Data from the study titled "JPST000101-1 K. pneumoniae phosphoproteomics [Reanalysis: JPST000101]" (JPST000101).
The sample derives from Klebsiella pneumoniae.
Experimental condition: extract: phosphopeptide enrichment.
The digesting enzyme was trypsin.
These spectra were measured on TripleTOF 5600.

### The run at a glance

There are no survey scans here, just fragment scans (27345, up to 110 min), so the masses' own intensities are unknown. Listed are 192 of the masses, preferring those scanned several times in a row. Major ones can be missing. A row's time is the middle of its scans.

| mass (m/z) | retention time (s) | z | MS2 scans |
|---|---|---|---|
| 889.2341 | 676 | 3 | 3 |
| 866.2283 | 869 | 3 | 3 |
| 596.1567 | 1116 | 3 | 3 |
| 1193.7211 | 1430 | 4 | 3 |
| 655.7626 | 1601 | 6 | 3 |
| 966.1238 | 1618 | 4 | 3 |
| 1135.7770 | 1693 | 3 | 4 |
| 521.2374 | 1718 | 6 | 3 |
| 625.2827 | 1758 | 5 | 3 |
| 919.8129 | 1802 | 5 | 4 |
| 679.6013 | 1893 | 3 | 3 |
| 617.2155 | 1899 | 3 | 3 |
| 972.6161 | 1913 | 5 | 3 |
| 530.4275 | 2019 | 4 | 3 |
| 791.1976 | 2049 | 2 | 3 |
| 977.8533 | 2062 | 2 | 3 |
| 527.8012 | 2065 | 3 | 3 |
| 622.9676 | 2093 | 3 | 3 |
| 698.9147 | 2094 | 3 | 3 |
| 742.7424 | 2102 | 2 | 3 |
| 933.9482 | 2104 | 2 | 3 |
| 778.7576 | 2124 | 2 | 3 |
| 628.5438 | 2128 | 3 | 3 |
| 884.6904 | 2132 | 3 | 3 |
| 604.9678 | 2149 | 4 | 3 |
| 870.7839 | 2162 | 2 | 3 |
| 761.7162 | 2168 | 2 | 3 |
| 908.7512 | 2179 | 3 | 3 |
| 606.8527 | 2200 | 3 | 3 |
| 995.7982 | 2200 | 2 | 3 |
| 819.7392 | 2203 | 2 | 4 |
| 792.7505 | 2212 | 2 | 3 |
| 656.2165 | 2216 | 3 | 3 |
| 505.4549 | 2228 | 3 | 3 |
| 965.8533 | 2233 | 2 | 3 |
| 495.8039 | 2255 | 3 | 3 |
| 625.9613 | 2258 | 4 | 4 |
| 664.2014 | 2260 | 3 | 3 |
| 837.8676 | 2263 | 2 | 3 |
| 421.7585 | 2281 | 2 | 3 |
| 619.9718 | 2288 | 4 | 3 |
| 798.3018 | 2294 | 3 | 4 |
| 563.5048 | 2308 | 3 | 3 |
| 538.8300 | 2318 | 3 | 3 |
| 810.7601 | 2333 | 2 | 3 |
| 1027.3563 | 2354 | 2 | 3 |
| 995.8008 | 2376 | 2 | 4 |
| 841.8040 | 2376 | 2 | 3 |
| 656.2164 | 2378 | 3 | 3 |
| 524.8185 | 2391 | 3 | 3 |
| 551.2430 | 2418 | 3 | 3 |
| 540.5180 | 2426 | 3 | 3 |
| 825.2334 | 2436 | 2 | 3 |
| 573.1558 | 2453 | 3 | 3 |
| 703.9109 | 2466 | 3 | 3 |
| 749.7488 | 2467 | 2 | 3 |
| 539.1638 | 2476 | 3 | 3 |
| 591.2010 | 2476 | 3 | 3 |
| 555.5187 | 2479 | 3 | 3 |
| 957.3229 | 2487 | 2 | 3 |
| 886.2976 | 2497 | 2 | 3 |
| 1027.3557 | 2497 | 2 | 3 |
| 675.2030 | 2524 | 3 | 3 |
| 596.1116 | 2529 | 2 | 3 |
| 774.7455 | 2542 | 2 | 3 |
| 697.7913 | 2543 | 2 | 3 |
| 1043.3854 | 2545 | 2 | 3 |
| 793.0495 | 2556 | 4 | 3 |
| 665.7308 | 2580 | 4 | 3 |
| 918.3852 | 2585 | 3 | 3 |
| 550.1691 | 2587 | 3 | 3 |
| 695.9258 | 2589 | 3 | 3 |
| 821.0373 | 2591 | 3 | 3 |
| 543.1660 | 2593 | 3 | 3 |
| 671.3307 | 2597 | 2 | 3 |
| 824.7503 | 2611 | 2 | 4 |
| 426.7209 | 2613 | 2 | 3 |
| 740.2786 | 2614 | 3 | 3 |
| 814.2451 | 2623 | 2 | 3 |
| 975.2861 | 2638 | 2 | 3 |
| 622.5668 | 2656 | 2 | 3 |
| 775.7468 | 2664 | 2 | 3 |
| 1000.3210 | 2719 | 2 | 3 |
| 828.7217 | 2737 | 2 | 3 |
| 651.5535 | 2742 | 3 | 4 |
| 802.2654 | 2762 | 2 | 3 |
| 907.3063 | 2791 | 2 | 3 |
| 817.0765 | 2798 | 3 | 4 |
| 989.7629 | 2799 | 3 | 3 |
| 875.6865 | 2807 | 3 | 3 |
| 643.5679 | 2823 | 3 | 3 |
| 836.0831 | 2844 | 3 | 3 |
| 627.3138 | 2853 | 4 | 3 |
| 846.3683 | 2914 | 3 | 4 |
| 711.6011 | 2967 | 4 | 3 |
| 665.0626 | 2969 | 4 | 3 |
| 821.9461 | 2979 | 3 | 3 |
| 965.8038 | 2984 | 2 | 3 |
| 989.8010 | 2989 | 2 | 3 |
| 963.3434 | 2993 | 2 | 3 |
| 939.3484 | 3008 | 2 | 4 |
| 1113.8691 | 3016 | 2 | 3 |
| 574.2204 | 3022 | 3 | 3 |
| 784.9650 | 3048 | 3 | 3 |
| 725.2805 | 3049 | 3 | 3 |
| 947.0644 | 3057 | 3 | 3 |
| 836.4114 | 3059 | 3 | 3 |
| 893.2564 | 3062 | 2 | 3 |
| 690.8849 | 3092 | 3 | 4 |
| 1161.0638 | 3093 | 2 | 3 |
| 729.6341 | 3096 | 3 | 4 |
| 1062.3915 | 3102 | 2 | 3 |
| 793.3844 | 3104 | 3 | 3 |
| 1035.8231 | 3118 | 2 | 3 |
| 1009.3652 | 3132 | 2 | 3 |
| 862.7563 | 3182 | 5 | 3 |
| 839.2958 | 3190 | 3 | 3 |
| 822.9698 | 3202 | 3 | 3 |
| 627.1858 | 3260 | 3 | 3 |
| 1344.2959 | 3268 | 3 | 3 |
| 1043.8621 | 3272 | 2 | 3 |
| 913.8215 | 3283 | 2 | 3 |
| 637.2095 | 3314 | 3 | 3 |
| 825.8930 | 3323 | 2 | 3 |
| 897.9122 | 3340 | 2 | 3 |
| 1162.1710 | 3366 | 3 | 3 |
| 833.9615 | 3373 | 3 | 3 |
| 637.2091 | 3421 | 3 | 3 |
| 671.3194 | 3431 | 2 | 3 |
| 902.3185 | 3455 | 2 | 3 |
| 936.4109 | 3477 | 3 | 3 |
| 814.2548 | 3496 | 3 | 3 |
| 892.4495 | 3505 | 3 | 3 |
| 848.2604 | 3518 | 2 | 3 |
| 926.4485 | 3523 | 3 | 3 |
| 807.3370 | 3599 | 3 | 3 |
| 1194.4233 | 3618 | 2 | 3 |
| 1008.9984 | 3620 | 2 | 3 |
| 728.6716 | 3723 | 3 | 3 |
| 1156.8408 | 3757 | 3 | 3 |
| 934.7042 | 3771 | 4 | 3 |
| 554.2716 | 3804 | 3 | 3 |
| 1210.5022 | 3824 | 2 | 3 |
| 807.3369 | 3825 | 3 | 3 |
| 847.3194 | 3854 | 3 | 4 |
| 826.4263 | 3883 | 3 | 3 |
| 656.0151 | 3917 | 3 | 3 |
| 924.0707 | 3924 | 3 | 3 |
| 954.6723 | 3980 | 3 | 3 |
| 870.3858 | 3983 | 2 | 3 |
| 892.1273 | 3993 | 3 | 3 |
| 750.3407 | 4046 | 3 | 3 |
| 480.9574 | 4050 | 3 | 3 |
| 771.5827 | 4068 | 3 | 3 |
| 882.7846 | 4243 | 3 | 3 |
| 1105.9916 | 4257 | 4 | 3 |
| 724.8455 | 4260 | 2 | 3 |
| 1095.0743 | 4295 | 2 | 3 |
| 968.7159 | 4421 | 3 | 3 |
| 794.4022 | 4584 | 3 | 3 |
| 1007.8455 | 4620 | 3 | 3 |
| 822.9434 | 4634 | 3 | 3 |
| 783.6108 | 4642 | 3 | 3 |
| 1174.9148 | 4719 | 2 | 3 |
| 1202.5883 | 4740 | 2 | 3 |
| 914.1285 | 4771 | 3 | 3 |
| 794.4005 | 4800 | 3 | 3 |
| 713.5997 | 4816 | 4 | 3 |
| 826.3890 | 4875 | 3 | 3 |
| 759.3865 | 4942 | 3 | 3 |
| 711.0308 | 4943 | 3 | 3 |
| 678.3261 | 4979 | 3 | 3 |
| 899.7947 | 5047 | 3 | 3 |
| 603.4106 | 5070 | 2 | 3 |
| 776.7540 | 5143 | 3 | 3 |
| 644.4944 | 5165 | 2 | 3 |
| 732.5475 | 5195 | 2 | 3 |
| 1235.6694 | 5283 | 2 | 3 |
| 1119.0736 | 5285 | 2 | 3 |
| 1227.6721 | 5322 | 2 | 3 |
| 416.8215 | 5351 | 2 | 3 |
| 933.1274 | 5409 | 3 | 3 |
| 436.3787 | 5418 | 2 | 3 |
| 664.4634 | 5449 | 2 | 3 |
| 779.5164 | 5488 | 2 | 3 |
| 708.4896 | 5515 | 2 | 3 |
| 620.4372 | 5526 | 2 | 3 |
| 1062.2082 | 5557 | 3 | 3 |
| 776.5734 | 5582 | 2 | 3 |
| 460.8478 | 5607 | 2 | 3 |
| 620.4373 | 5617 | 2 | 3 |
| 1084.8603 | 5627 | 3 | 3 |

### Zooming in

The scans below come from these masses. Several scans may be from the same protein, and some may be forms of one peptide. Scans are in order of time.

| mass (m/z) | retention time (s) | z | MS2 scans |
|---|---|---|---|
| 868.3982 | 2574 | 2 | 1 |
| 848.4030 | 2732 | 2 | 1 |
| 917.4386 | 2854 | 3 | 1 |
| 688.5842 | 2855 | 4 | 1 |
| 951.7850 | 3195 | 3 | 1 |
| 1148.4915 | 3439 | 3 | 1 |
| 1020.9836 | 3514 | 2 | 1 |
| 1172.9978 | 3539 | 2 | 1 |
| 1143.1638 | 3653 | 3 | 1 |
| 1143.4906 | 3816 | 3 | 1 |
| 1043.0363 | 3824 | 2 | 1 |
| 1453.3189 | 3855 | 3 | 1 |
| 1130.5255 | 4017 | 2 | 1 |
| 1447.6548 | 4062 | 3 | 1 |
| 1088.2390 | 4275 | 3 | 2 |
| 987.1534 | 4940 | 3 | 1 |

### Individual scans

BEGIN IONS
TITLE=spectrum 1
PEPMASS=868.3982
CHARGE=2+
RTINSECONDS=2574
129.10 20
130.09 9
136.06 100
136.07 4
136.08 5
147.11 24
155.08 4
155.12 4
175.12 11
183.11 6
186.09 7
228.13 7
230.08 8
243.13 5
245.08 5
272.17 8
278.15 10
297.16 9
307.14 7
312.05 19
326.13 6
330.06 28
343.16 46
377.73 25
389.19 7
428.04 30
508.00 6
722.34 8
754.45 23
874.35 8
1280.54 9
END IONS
Matches: {"LNDIEYHESIDEMK": "highly likely, 90%"}
Interpreted peaks:
mz,ion
343.16,b3
147.11,y1
129.10,y1-H2O
278.15,y2
130.09,y1-NH3
1280.54,y10
722.34,y6
228.13,b2
389.19,y3-H2O
326.13,b3-NH3
136.08,immonium Y

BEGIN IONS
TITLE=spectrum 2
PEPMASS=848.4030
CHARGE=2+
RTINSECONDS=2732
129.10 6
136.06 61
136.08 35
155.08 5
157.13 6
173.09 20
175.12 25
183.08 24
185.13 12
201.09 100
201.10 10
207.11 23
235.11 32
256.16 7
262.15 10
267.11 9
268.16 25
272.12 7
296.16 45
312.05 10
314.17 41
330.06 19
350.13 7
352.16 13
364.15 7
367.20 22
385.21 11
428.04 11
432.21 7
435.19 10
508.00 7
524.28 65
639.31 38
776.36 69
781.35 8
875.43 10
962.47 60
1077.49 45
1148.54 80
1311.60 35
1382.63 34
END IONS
Matches: {"EAIAYADSVHDYVSR": "almost certain, 99%"}
Interpreted peaks:
mz,ion
201.09,b2
1148.54,y10
776.36,y6
524.28,y4
962.47,y8
1077.49,y9
296.16,b3-H2O
314.17,b3
639.31,y5
1311.60,y11
136.08,immonium Y
1382.63,y12
235.11,int. AY
175.12,y1
183.08,b2-H2O
207.11,int. AY-CO
367.20,b4-H2O
173.09,a2
352.16,int. VHD
185.13,int. AI
385.21,b4
262.15,y2
875.43,y7
350.13,int. YAD
256.16,int. AIA
157.13,int. AI-CO

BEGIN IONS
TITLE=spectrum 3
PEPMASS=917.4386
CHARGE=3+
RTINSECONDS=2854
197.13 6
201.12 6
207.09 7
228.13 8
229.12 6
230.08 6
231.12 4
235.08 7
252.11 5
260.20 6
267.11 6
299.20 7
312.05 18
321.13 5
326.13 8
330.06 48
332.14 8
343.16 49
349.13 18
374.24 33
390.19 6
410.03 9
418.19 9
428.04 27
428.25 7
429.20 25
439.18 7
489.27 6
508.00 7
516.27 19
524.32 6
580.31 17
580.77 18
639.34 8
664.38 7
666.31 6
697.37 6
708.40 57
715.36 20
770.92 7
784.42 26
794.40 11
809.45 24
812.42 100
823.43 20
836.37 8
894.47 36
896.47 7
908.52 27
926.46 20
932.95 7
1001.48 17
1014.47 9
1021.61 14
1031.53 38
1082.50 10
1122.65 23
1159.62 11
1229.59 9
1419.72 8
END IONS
Matches: {"LNDIEYHESIDEMKHADKYIER with an M+2 precursor": "almost certain, 99%"}
Interpreted peaks:
mz,ion
708.40,y5
343.16,b3
1031.53,y8
894.47,y7
823.43,y6
516.27,y8^2+
580.31,y4
1159.62,y9
1082.50,y17^2+
1014.47,b8
326.13,b3-NH3
228.13,b2
1419.72,y11

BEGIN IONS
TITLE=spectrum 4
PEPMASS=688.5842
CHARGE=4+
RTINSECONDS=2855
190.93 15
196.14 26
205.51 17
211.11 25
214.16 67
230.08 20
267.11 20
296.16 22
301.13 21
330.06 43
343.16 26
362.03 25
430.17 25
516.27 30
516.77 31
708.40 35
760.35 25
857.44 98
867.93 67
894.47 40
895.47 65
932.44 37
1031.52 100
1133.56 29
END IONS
Matches: {"LNDIEYHESIDEMKHADKYIER with an M+3 precursor": "highly likely, 90%"}
Interpreted peaks:
mz,ion
1031.52,y8
867.93,y14^2+
895.47,y7 isotope
894.47,y7
932.44,y15^2+
708.40,y5
516.77,y8^2+ isotope
516.27,y8^2+
343.16,b3
211.11,b2-NH3
430.17,int. EYH

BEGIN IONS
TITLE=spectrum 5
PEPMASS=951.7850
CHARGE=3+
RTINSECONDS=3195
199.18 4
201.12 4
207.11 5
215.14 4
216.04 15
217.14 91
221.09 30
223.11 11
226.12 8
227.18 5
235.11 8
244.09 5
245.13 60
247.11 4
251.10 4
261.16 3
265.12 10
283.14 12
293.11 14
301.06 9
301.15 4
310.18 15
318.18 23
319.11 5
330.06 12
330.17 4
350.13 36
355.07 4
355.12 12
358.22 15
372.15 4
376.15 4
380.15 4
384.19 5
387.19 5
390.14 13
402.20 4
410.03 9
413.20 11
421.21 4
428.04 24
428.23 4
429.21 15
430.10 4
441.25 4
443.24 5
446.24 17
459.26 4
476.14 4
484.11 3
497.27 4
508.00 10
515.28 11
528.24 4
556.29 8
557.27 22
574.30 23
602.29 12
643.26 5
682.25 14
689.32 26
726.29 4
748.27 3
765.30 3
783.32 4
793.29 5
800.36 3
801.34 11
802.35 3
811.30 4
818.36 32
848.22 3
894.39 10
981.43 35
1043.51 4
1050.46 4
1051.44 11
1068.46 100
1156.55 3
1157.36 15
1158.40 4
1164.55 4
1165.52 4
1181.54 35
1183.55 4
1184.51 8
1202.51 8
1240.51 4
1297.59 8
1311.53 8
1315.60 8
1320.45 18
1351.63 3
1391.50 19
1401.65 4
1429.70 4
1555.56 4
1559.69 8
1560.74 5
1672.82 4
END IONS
Matches: {"MILTDGKPTVDDDTGLISYEDQQGNK": "almost certain, 99%"}
Interpreted peaks:
mz,ion
1068.46,y9
217.14,a2
245.13,b2
1181.54,y10
981.43,y8
818.36,y7
689.32,y6
318.18,y3
574.30,b5
557.27,y5-NH3
446.24,y4
358.22,b3
429.21,y4-NH3
293.11,int. YE
801.34,y7-NH3
223.11,int. SY-CO
413.20,int. PTVD
1051.44,y9-NH3
265.12,int. YE-CO
556.29,b5-H2O
227.18,int. IL
244.09,int. DQ
643.26,int. PTVDDD
387.19,int. LTDG
1050.46,y9-H2O
441.25,b4-H2O
251.10,int. SY
215.14,int. LT
1672.82,b16
372.15,int. DQQ
199.18,int. IL-CO
459.26,b4
1401.65,b13
428.23,y4-H2O
301.15,y3-NH3
380.15,int. SYE
330.17,int. LTD
201.12,int. TV
1351.63,y12
800.36,y7-H2O
261.16,y2

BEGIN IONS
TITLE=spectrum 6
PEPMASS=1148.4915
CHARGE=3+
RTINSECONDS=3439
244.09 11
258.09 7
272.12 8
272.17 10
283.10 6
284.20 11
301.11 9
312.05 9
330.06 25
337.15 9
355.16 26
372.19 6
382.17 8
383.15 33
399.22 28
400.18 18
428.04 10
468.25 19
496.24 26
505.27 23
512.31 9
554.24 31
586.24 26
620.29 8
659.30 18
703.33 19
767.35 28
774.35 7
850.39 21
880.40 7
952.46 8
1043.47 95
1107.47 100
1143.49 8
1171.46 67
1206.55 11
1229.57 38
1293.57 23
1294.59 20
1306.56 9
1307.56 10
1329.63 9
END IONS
Matches: {"QDGVIYFPHTTSC(+57.02)GTATAVS(+79.97)VPC(+57.02)M(+15.99)FSNM(+15.99)PR": "about even, 40%", "QDGVIYFPHTTSC(+57.02)GTAT(+79.97)AVSVPC(+57.02)M(+15.99)FSNM(+15.99)PR": "less likely, 5%"}
Interpreted peaks, assuming the first:
mz,ion
1107.47,y9-CH4SO
1171.46,y9
383.15,b4-NH3
554.24,y9-CH4SO^2+
767.35,y6
496.24,b5-NH3
586.24,y9^2+
659.30,b6-NH3
400.18,b4
244.09,b2
272.17,y2
1329.63,b12-NH3
301.11,b3
382.17,b4-H2O
620.29,y5
272.12,int. DGV
283.10,b3-H2O

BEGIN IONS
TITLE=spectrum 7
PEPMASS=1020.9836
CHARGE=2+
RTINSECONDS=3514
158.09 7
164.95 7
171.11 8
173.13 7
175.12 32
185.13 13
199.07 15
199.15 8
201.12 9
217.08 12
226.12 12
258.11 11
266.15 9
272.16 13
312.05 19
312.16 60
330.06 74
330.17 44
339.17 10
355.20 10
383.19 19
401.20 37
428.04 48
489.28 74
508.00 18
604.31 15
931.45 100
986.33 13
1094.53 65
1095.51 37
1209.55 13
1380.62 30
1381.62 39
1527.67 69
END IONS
Matches: {"ESLAIFGNDYPTEDGTGVR": "almost certain, 99%"}
Interpreted peaks:
mz,ion
931.45,y9
489.28,y5
1527.67,y14
1094.53,y10
312.16,b3-H2O
330.17,b3
1381.62,y13 isotope
401.20,b4
175.12,y1
1380.62,y13
383.19,b4-H2O
604.31,y6
199.07,b2-H2O
1209.55,y11
272.16,int. SLA
185.13,int. LA
217.08,b2
201.12,int. SL
173.13,int. SL-CO
158.09,y1-NH3

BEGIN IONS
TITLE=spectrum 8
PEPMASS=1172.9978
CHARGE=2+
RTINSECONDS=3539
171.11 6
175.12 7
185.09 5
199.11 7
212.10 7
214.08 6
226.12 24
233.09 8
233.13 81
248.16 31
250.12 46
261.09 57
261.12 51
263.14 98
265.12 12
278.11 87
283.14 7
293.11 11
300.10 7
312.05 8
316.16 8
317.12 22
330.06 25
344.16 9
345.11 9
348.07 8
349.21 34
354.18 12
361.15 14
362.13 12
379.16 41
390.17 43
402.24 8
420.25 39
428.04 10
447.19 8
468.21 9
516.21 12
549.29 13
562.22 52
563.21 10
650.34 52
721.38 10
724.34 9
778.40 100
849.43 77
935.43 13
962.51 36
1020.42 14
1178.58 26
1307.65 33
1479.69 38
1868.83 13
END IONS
Matches: {"NYTPYEGDES(+79.97)FLAGATEATTK": "almost certain, 99%"}
Interpreted peaks:
mz,ion
778.40,y8
278.11,b2
233.13,int. PY-CO
849.43,y9
261.09,b2-NH3
562.22,int. PYEGD
650.34,y6
261.12,int. PY
250.12,a2
390.17,int. PYE
379.16,b3
420.25,y4
1479.69,y15-H3PO4
962.51,y10
349.21,y3
1307.65,y13-H3PO4
248.16,y2
361.15,b3-H2O
549.29,y5
362.13,b3-NH3
265.12,int. YT
293.11,int. YE
721.38,y7
447.19,int. PYEG
402.24,y4-H2O
199.11,int. TP
171.11,int. TP-CO

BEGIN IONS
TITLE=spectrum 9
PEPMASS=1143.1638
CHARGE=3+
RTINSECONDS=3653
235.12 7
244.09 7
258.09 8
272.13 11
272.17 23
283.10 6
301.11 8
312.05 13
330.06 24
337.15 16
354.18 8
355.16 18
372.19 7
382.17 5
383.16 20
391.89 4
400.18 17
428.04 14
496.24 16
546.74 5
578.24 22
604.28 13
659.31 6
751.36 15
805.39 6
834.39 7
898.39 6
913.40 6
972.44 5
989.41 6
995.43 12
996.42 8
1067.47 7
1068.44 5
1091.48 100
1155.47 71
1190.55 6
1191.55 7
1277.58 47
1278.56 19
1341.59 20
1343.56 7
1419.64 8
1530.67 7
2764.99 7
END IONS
Matches: {"QDGVIYFPHTTSC(+57.02)GTAT(+79.97)AVSVPC(+57.02)M(+15.99)FSNMPR": "less likely, 25%", "QDGVIYFPHTTS(+79.97)C(+57.02)GTATAVSVPC(+57.02)M(+15.99)FSNMPR": "less likely, 20%", "QDGVIYFPHTTSC(+57.02)GT(+79.97)ATAVSVPC(+57.02)M(+15.99)FSNMPR": "less likely, 15%", "QDGVIYFPHT(+79.97)TSC(+57.02)GTATAVSVPC(+57.02)M(+15.99)FSNMPR": "less likely, 15%"}
Interpreted peaks, assuming the first:
mz,ion
1091.48,y9-CH4SO
1155.47,y9
1277.58,y11-CH4SO
272.17,y2
578.24,y9^2+
383.16,b4-NH3
1341.59,y11
400.18,b4
496.24,b5-NH3
751.36,y6
604.28,y5
301.11,b3
244.09,b2
372.19,a4
834.39,y7-CH4SO
898.39,y7
659.31,b6-NH3
283.10,b3-H2O
805.39,b7-H2O
382.17,b4-H2O

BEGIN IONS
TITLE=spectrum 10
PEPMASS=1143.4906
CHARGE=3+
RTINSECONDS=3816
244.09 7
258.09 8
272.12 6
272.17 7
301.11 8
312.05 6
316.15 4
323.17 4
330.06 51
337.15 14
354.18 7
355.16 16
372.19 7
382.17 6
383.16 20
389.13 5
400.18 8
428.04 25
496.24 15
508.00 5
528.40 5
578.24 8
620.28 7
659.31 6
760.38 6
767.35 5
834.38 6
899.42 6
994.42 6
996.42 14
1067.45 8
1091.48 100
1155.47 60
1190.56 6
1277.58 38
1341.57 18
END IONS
Matches: {"QDGVIYFPHTTS(+79.97)C(+57.02)GTATAVSVPC(+57.02)MFSNM(+15.99)PR with an M+1 precursor": "less likely, 25%", "QDGVIY(+79.97)FPHTTSC(+57.02)GTATAVSVPC(+57.02)MFSNM(+15.99)PR with an M+1 precursor": "less likely, 20%", "QDGVIYFPHTTSC(+57.02)GTAT(+79.97)AVSVPC(+57.02)MFSNM(+15.99)PR with an M+1 precursor": "less likely, 15%", "QDGVIYFPHTTSC(+57.02)GT(+79.97)ATAVSVPC(+57.02)MFSNM(+15.99)PR with an M+1 precursor": "less likely, 10%"}
Interpreted peaks, assuming the first:
mz,ion
1091.48,y9-CH4SO
1155.47,y9
1277.58,y11-CH4SO
383.16,b4-NH3
1341.57,y11
496.24,b5-NH3
301.11,b3
578.24,y9^2+
400.18,b4
244.09,b2
620.28,y5
272.17,y2
372.19,a4
994.42,b18^2+
272.12,int. DGV
382.17,b4-H2O
659.31,b6-NH3
767.35,y6
389.13,int. PC(+57.02)M

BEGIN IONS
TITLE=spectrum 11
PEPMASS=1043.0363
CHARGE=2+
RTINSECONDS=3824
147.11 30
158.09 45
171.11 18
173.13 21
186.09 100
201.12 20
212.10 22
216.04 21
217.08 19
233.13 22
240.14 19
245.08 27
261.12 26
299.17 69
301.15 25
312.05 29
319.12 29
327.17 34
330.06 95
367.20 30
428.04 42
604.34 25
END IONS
Matches: {"NAIPTQSVLTITS(+79.97)NVVYGK": "less likely, 30%", "NAIPTQSVLTIT(+79.97)SNVVYGK": "less likely, 15%", "NAIPTQSVLT(+79.97)ITSNVVYGK": "less likely, 10%"}
Interpreted peaks, assuming the first:
mz,ion
186.09,b2
299.17,b3
158.09,a2
327.17,int. PTQ
147.11,y1
367.20,y3

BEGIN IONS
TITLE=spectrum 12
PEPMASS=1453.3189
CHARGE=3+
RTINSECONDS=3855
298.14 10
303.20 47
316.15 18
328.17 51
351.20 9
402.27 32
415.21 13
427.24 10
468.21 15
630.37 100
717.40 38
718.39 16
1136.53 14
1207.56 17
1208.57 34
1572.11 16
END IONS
Matches: {"VSIDTSSLQYENDDLM(+15.99)RPDFNNDDYAIAC(+57.02)C(+57.02)VSPMVVGK with an M+3 precursor": "about even, 45%"}
Interpreted peaks:
mz,ion
630.37,y6
328.17,int. PMV
303.20,y3
717.40,y7
1208.57,y11 isotope
402.27,y4
316.15,int. SID
1207.56,y11
1136.53,y10
298.14,int. SID-H2O

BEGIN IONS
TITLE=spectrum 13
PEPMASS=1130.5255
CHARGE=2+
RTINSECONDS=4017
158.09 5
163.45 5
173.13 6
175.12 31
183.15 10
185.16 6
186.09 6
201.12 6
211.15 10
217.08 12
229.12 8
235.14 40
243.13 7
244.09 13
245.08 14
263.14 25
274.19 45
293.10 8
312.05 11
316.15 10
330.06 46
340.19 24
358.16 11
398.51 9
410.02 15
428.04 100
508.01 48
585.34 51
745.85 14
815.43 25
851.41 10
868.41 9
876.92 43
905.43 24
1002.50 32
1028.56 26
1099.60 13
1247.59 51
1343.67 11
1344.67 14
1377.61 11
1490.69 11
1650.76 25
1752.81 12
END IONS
Matches: {"DELPLEQGMPEVAEGEFDVR": "highly likely, 90%"}
Interpreted peaks:
mz,ion
1247.59,y11
274.19,y2
175.12,y1
245.08,b2
217.08,a2
358.16,b3
158.09,y1-NH3

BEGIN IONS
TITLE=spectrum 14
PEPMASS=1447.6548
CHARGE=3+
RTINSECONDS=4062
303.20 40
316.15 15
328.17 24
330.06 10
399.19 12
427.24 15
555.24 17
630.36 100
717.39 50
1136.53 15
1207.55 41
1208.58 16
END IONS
Matches: {"VSIDTSSLQYENDDLMRPDFNNDDYAIAC(+57.02)C(+57.02)VSPMVVGK with an M+2 precursor": "about even, 50%"}
Interpreted peaks:
mz,ion
630.36,y6
717.39,y7
1207.55,y11
303.20,y3
328.17,int. PMV
316.15,int. SID
1136.53,y10
427.24,int. PMVV

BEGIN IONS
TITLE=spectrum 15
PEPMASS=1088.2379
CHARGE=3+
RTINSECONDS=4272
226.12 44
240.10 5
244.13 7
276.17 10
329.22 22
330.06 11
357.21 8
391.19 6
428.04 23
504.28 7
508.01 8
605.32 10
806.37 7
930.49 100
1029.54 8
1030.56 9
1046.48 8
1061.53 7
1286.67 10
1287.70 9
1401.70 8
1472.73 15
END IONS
Matches: {"ATAIFPVGGATGEHLAALLADEQVPVETVETR": "highly likely, 90%"}
Interpreted peaks:
mz,ion
930.49,y8
226.12,b3-H2O
329.22,a4
1472.73,y13
276.17,y2
605.32,y5
1286.67,y11
1401.70,y12
357.21,b4
1029.54,y9
504.28,b5
244.13,b3

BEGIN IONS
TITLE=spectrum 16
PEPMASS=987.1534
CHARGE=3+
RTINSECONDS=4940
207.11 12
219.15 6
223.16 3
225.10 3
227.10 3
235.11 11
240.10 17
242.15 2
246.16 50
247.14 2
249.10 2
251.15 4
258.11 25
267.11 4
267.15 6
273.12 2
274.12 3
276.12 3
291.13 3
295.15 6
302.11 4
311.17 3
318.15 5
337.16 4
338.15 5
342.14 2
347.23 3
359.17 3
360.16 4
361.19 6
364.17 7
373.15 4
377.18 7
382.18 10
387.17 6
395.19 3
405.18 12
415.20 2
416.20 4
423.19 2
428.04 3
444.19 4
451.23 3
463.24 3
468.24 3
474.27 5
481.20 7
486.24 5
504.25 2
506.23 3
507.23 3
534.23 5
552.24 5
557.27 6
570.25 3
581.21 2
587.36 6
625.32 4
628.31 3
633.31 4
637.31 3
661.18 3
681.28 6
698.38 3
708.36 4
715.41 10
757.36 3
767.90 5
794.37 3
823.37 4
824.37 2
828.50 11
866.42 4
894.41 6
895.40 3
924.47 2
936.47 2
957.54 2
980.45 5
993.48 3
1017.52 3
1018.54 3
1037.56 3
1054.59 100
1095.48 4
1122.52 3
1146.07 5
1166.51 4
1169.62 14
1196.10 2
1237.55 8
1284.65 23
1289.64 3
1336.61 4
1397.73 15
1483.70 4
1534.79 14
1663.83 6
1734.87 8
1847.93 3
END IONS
Matches: {"STSFFVAADWLAEHIDDPEIQIIDAR": "almost certain, 99%"}
Interpreted peaks:
mz,ion
1054.59,y9
246.16,y2
258.11,b3-H2O
1284.65,y11
1397.73,y12
1169.62,y10
1534.79,y13
207.11,int. SF-CO
405.18,b4-H2O
235.11,int. SF
828.50,y7
382.18,int. SFF
715.41,y6
1734.87,y15
364.17,int. SFF-H2O
267.15,int. FF-CO
295.15,int. FF
361.19,y3
587.36,y5
219.15,int. FV-CO
1663.83,y14
338.15,int. AEH
474.27,y4
486.24,int. ADWL
767.90,y13^2+
1146.07,y20^2+
552.24,b5-H2O
373.15,int. ADW
444.19,int. AADW
302.11,int. DW
251.15,int. HI
267.11,int. EH
223.16,int. HI-CO
1017.52,y17^2+
395.19,a4
570.25,b5
274.12,int. DW-CO
276.12,b3
227.10,int. PE
1037.56,y9-NH3
1847.93,y16
698.38,y6-NH3
468.24,int. PEIQ
249.10,int. EH-H2O
924.47,y16^2+
415.20,int. DWL
242.15,int. IQ
247.14,int. FV
957.54,y8
423.19,b4

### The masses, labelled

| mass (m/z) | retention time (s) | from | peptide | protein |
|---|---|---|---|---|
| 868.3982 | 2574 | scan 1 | LNDIEYHESIDEMK | Bacterioferritin (A0A3P2EHF3) |
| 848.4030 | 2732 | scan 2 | EAIAYADSVHDYVSR | Bacterioferritin (A0A3P2EHF3) |
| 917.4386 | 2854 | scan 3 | LNDIEYHESIDEMKHADKYIER with an M+2 precursor | Bacterioferritin (A0A3P2EHF3) |
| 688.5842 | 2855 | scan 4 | LNDIEYHESIDEMKHADKYIER with an M+3 precursor | Bacterioferritin (A0A3P2EHF3) |
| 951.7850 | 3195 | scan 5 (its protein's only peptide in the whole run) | MILTDGKPTVDDDTGLISYEDQQGNK | Lipoprotein ygdR (A0A2X3IJR0) (rests on one peptide) |
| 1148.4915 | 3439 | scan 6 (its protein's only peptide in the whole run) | QDGVIYFPHTTSC(+57.02)GTATAVS(+79.97)VPC(+57.02)M(+15.99)FSNM(+15.99)PR (only a guess) | eptA, if the peptide is right (rests on one peptide) |
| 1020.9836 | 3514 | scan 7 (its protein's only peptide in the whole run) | ESLAIFGNDYPTEDGTGVR | UDP-glucose 4-epimerase (A0A378BIX7) (rests on one peptide) |
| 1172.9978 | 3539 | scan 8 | NYTPYEGDES(+79.97)FLAGATEATTK | pflB |
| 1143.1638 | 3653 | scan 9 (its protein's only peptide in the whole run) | QDGVIYFPHTTSC(+57.02)GTAT(+79.97)AVSVPC(+57.02)M(+15.99)FSNMPR (only a guess) | eptA, if the peptide is right (rests on one peptide) |
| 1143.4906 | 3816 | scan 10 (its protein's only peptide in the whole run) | QDGVIYFPHTTS(+79.97)C(+57.02)GTATAVSVPC(+57.02)MFSNM(+15.99)PR with an M+1 precursor (only a guess) | eptA, if the peptide is right (rests on one peptide) |
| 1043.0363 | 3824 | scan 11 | NAIPTQSVLTITS(+79.97)NVVYGK (only a guess) | pflB, if the peptide is right |
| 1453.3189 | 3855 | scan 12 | VSIDTSSLQYENDDLM(+15.99)RPDFNNDDYAIAC(+57.02)C(+57.02)VSPMVVGK with an M+3 precursor (only a guess) | pflB, if the peptide is right |
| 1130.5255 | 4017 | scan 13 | DELPLEQGMPEVAEGEFDVR | sseA |
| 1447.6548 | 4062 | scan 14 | VSIDTSSLQYENDDLMRPDFNNDDYAIAC(+57.02)C(+57.02)VSPMVVGK with an M+2 precursor (only a guess) | pflB, if the peptide is right |
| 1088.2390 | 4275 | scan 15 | ATAIFPVGGATGEHLAALLADEQVPVETVETR | pfkB |
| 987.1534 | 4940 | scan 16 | STSFFVAADWLAEHIDDPEIQIIDAR | sseA |

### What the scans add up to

- Scans 1, 2, 3 and 4: 3 peptides of Bacterioferritin (EAO28_17565, A0A3P2EHF3). These scans cover residues 40-61 and 103-117 of its 158 residues.
- Scans 13 and 16: 2 peptides of Sulfurtransferase (sseA, A0ABD7NPT1). These scans cover residues 2-27 and 130-149 of its 285 residues.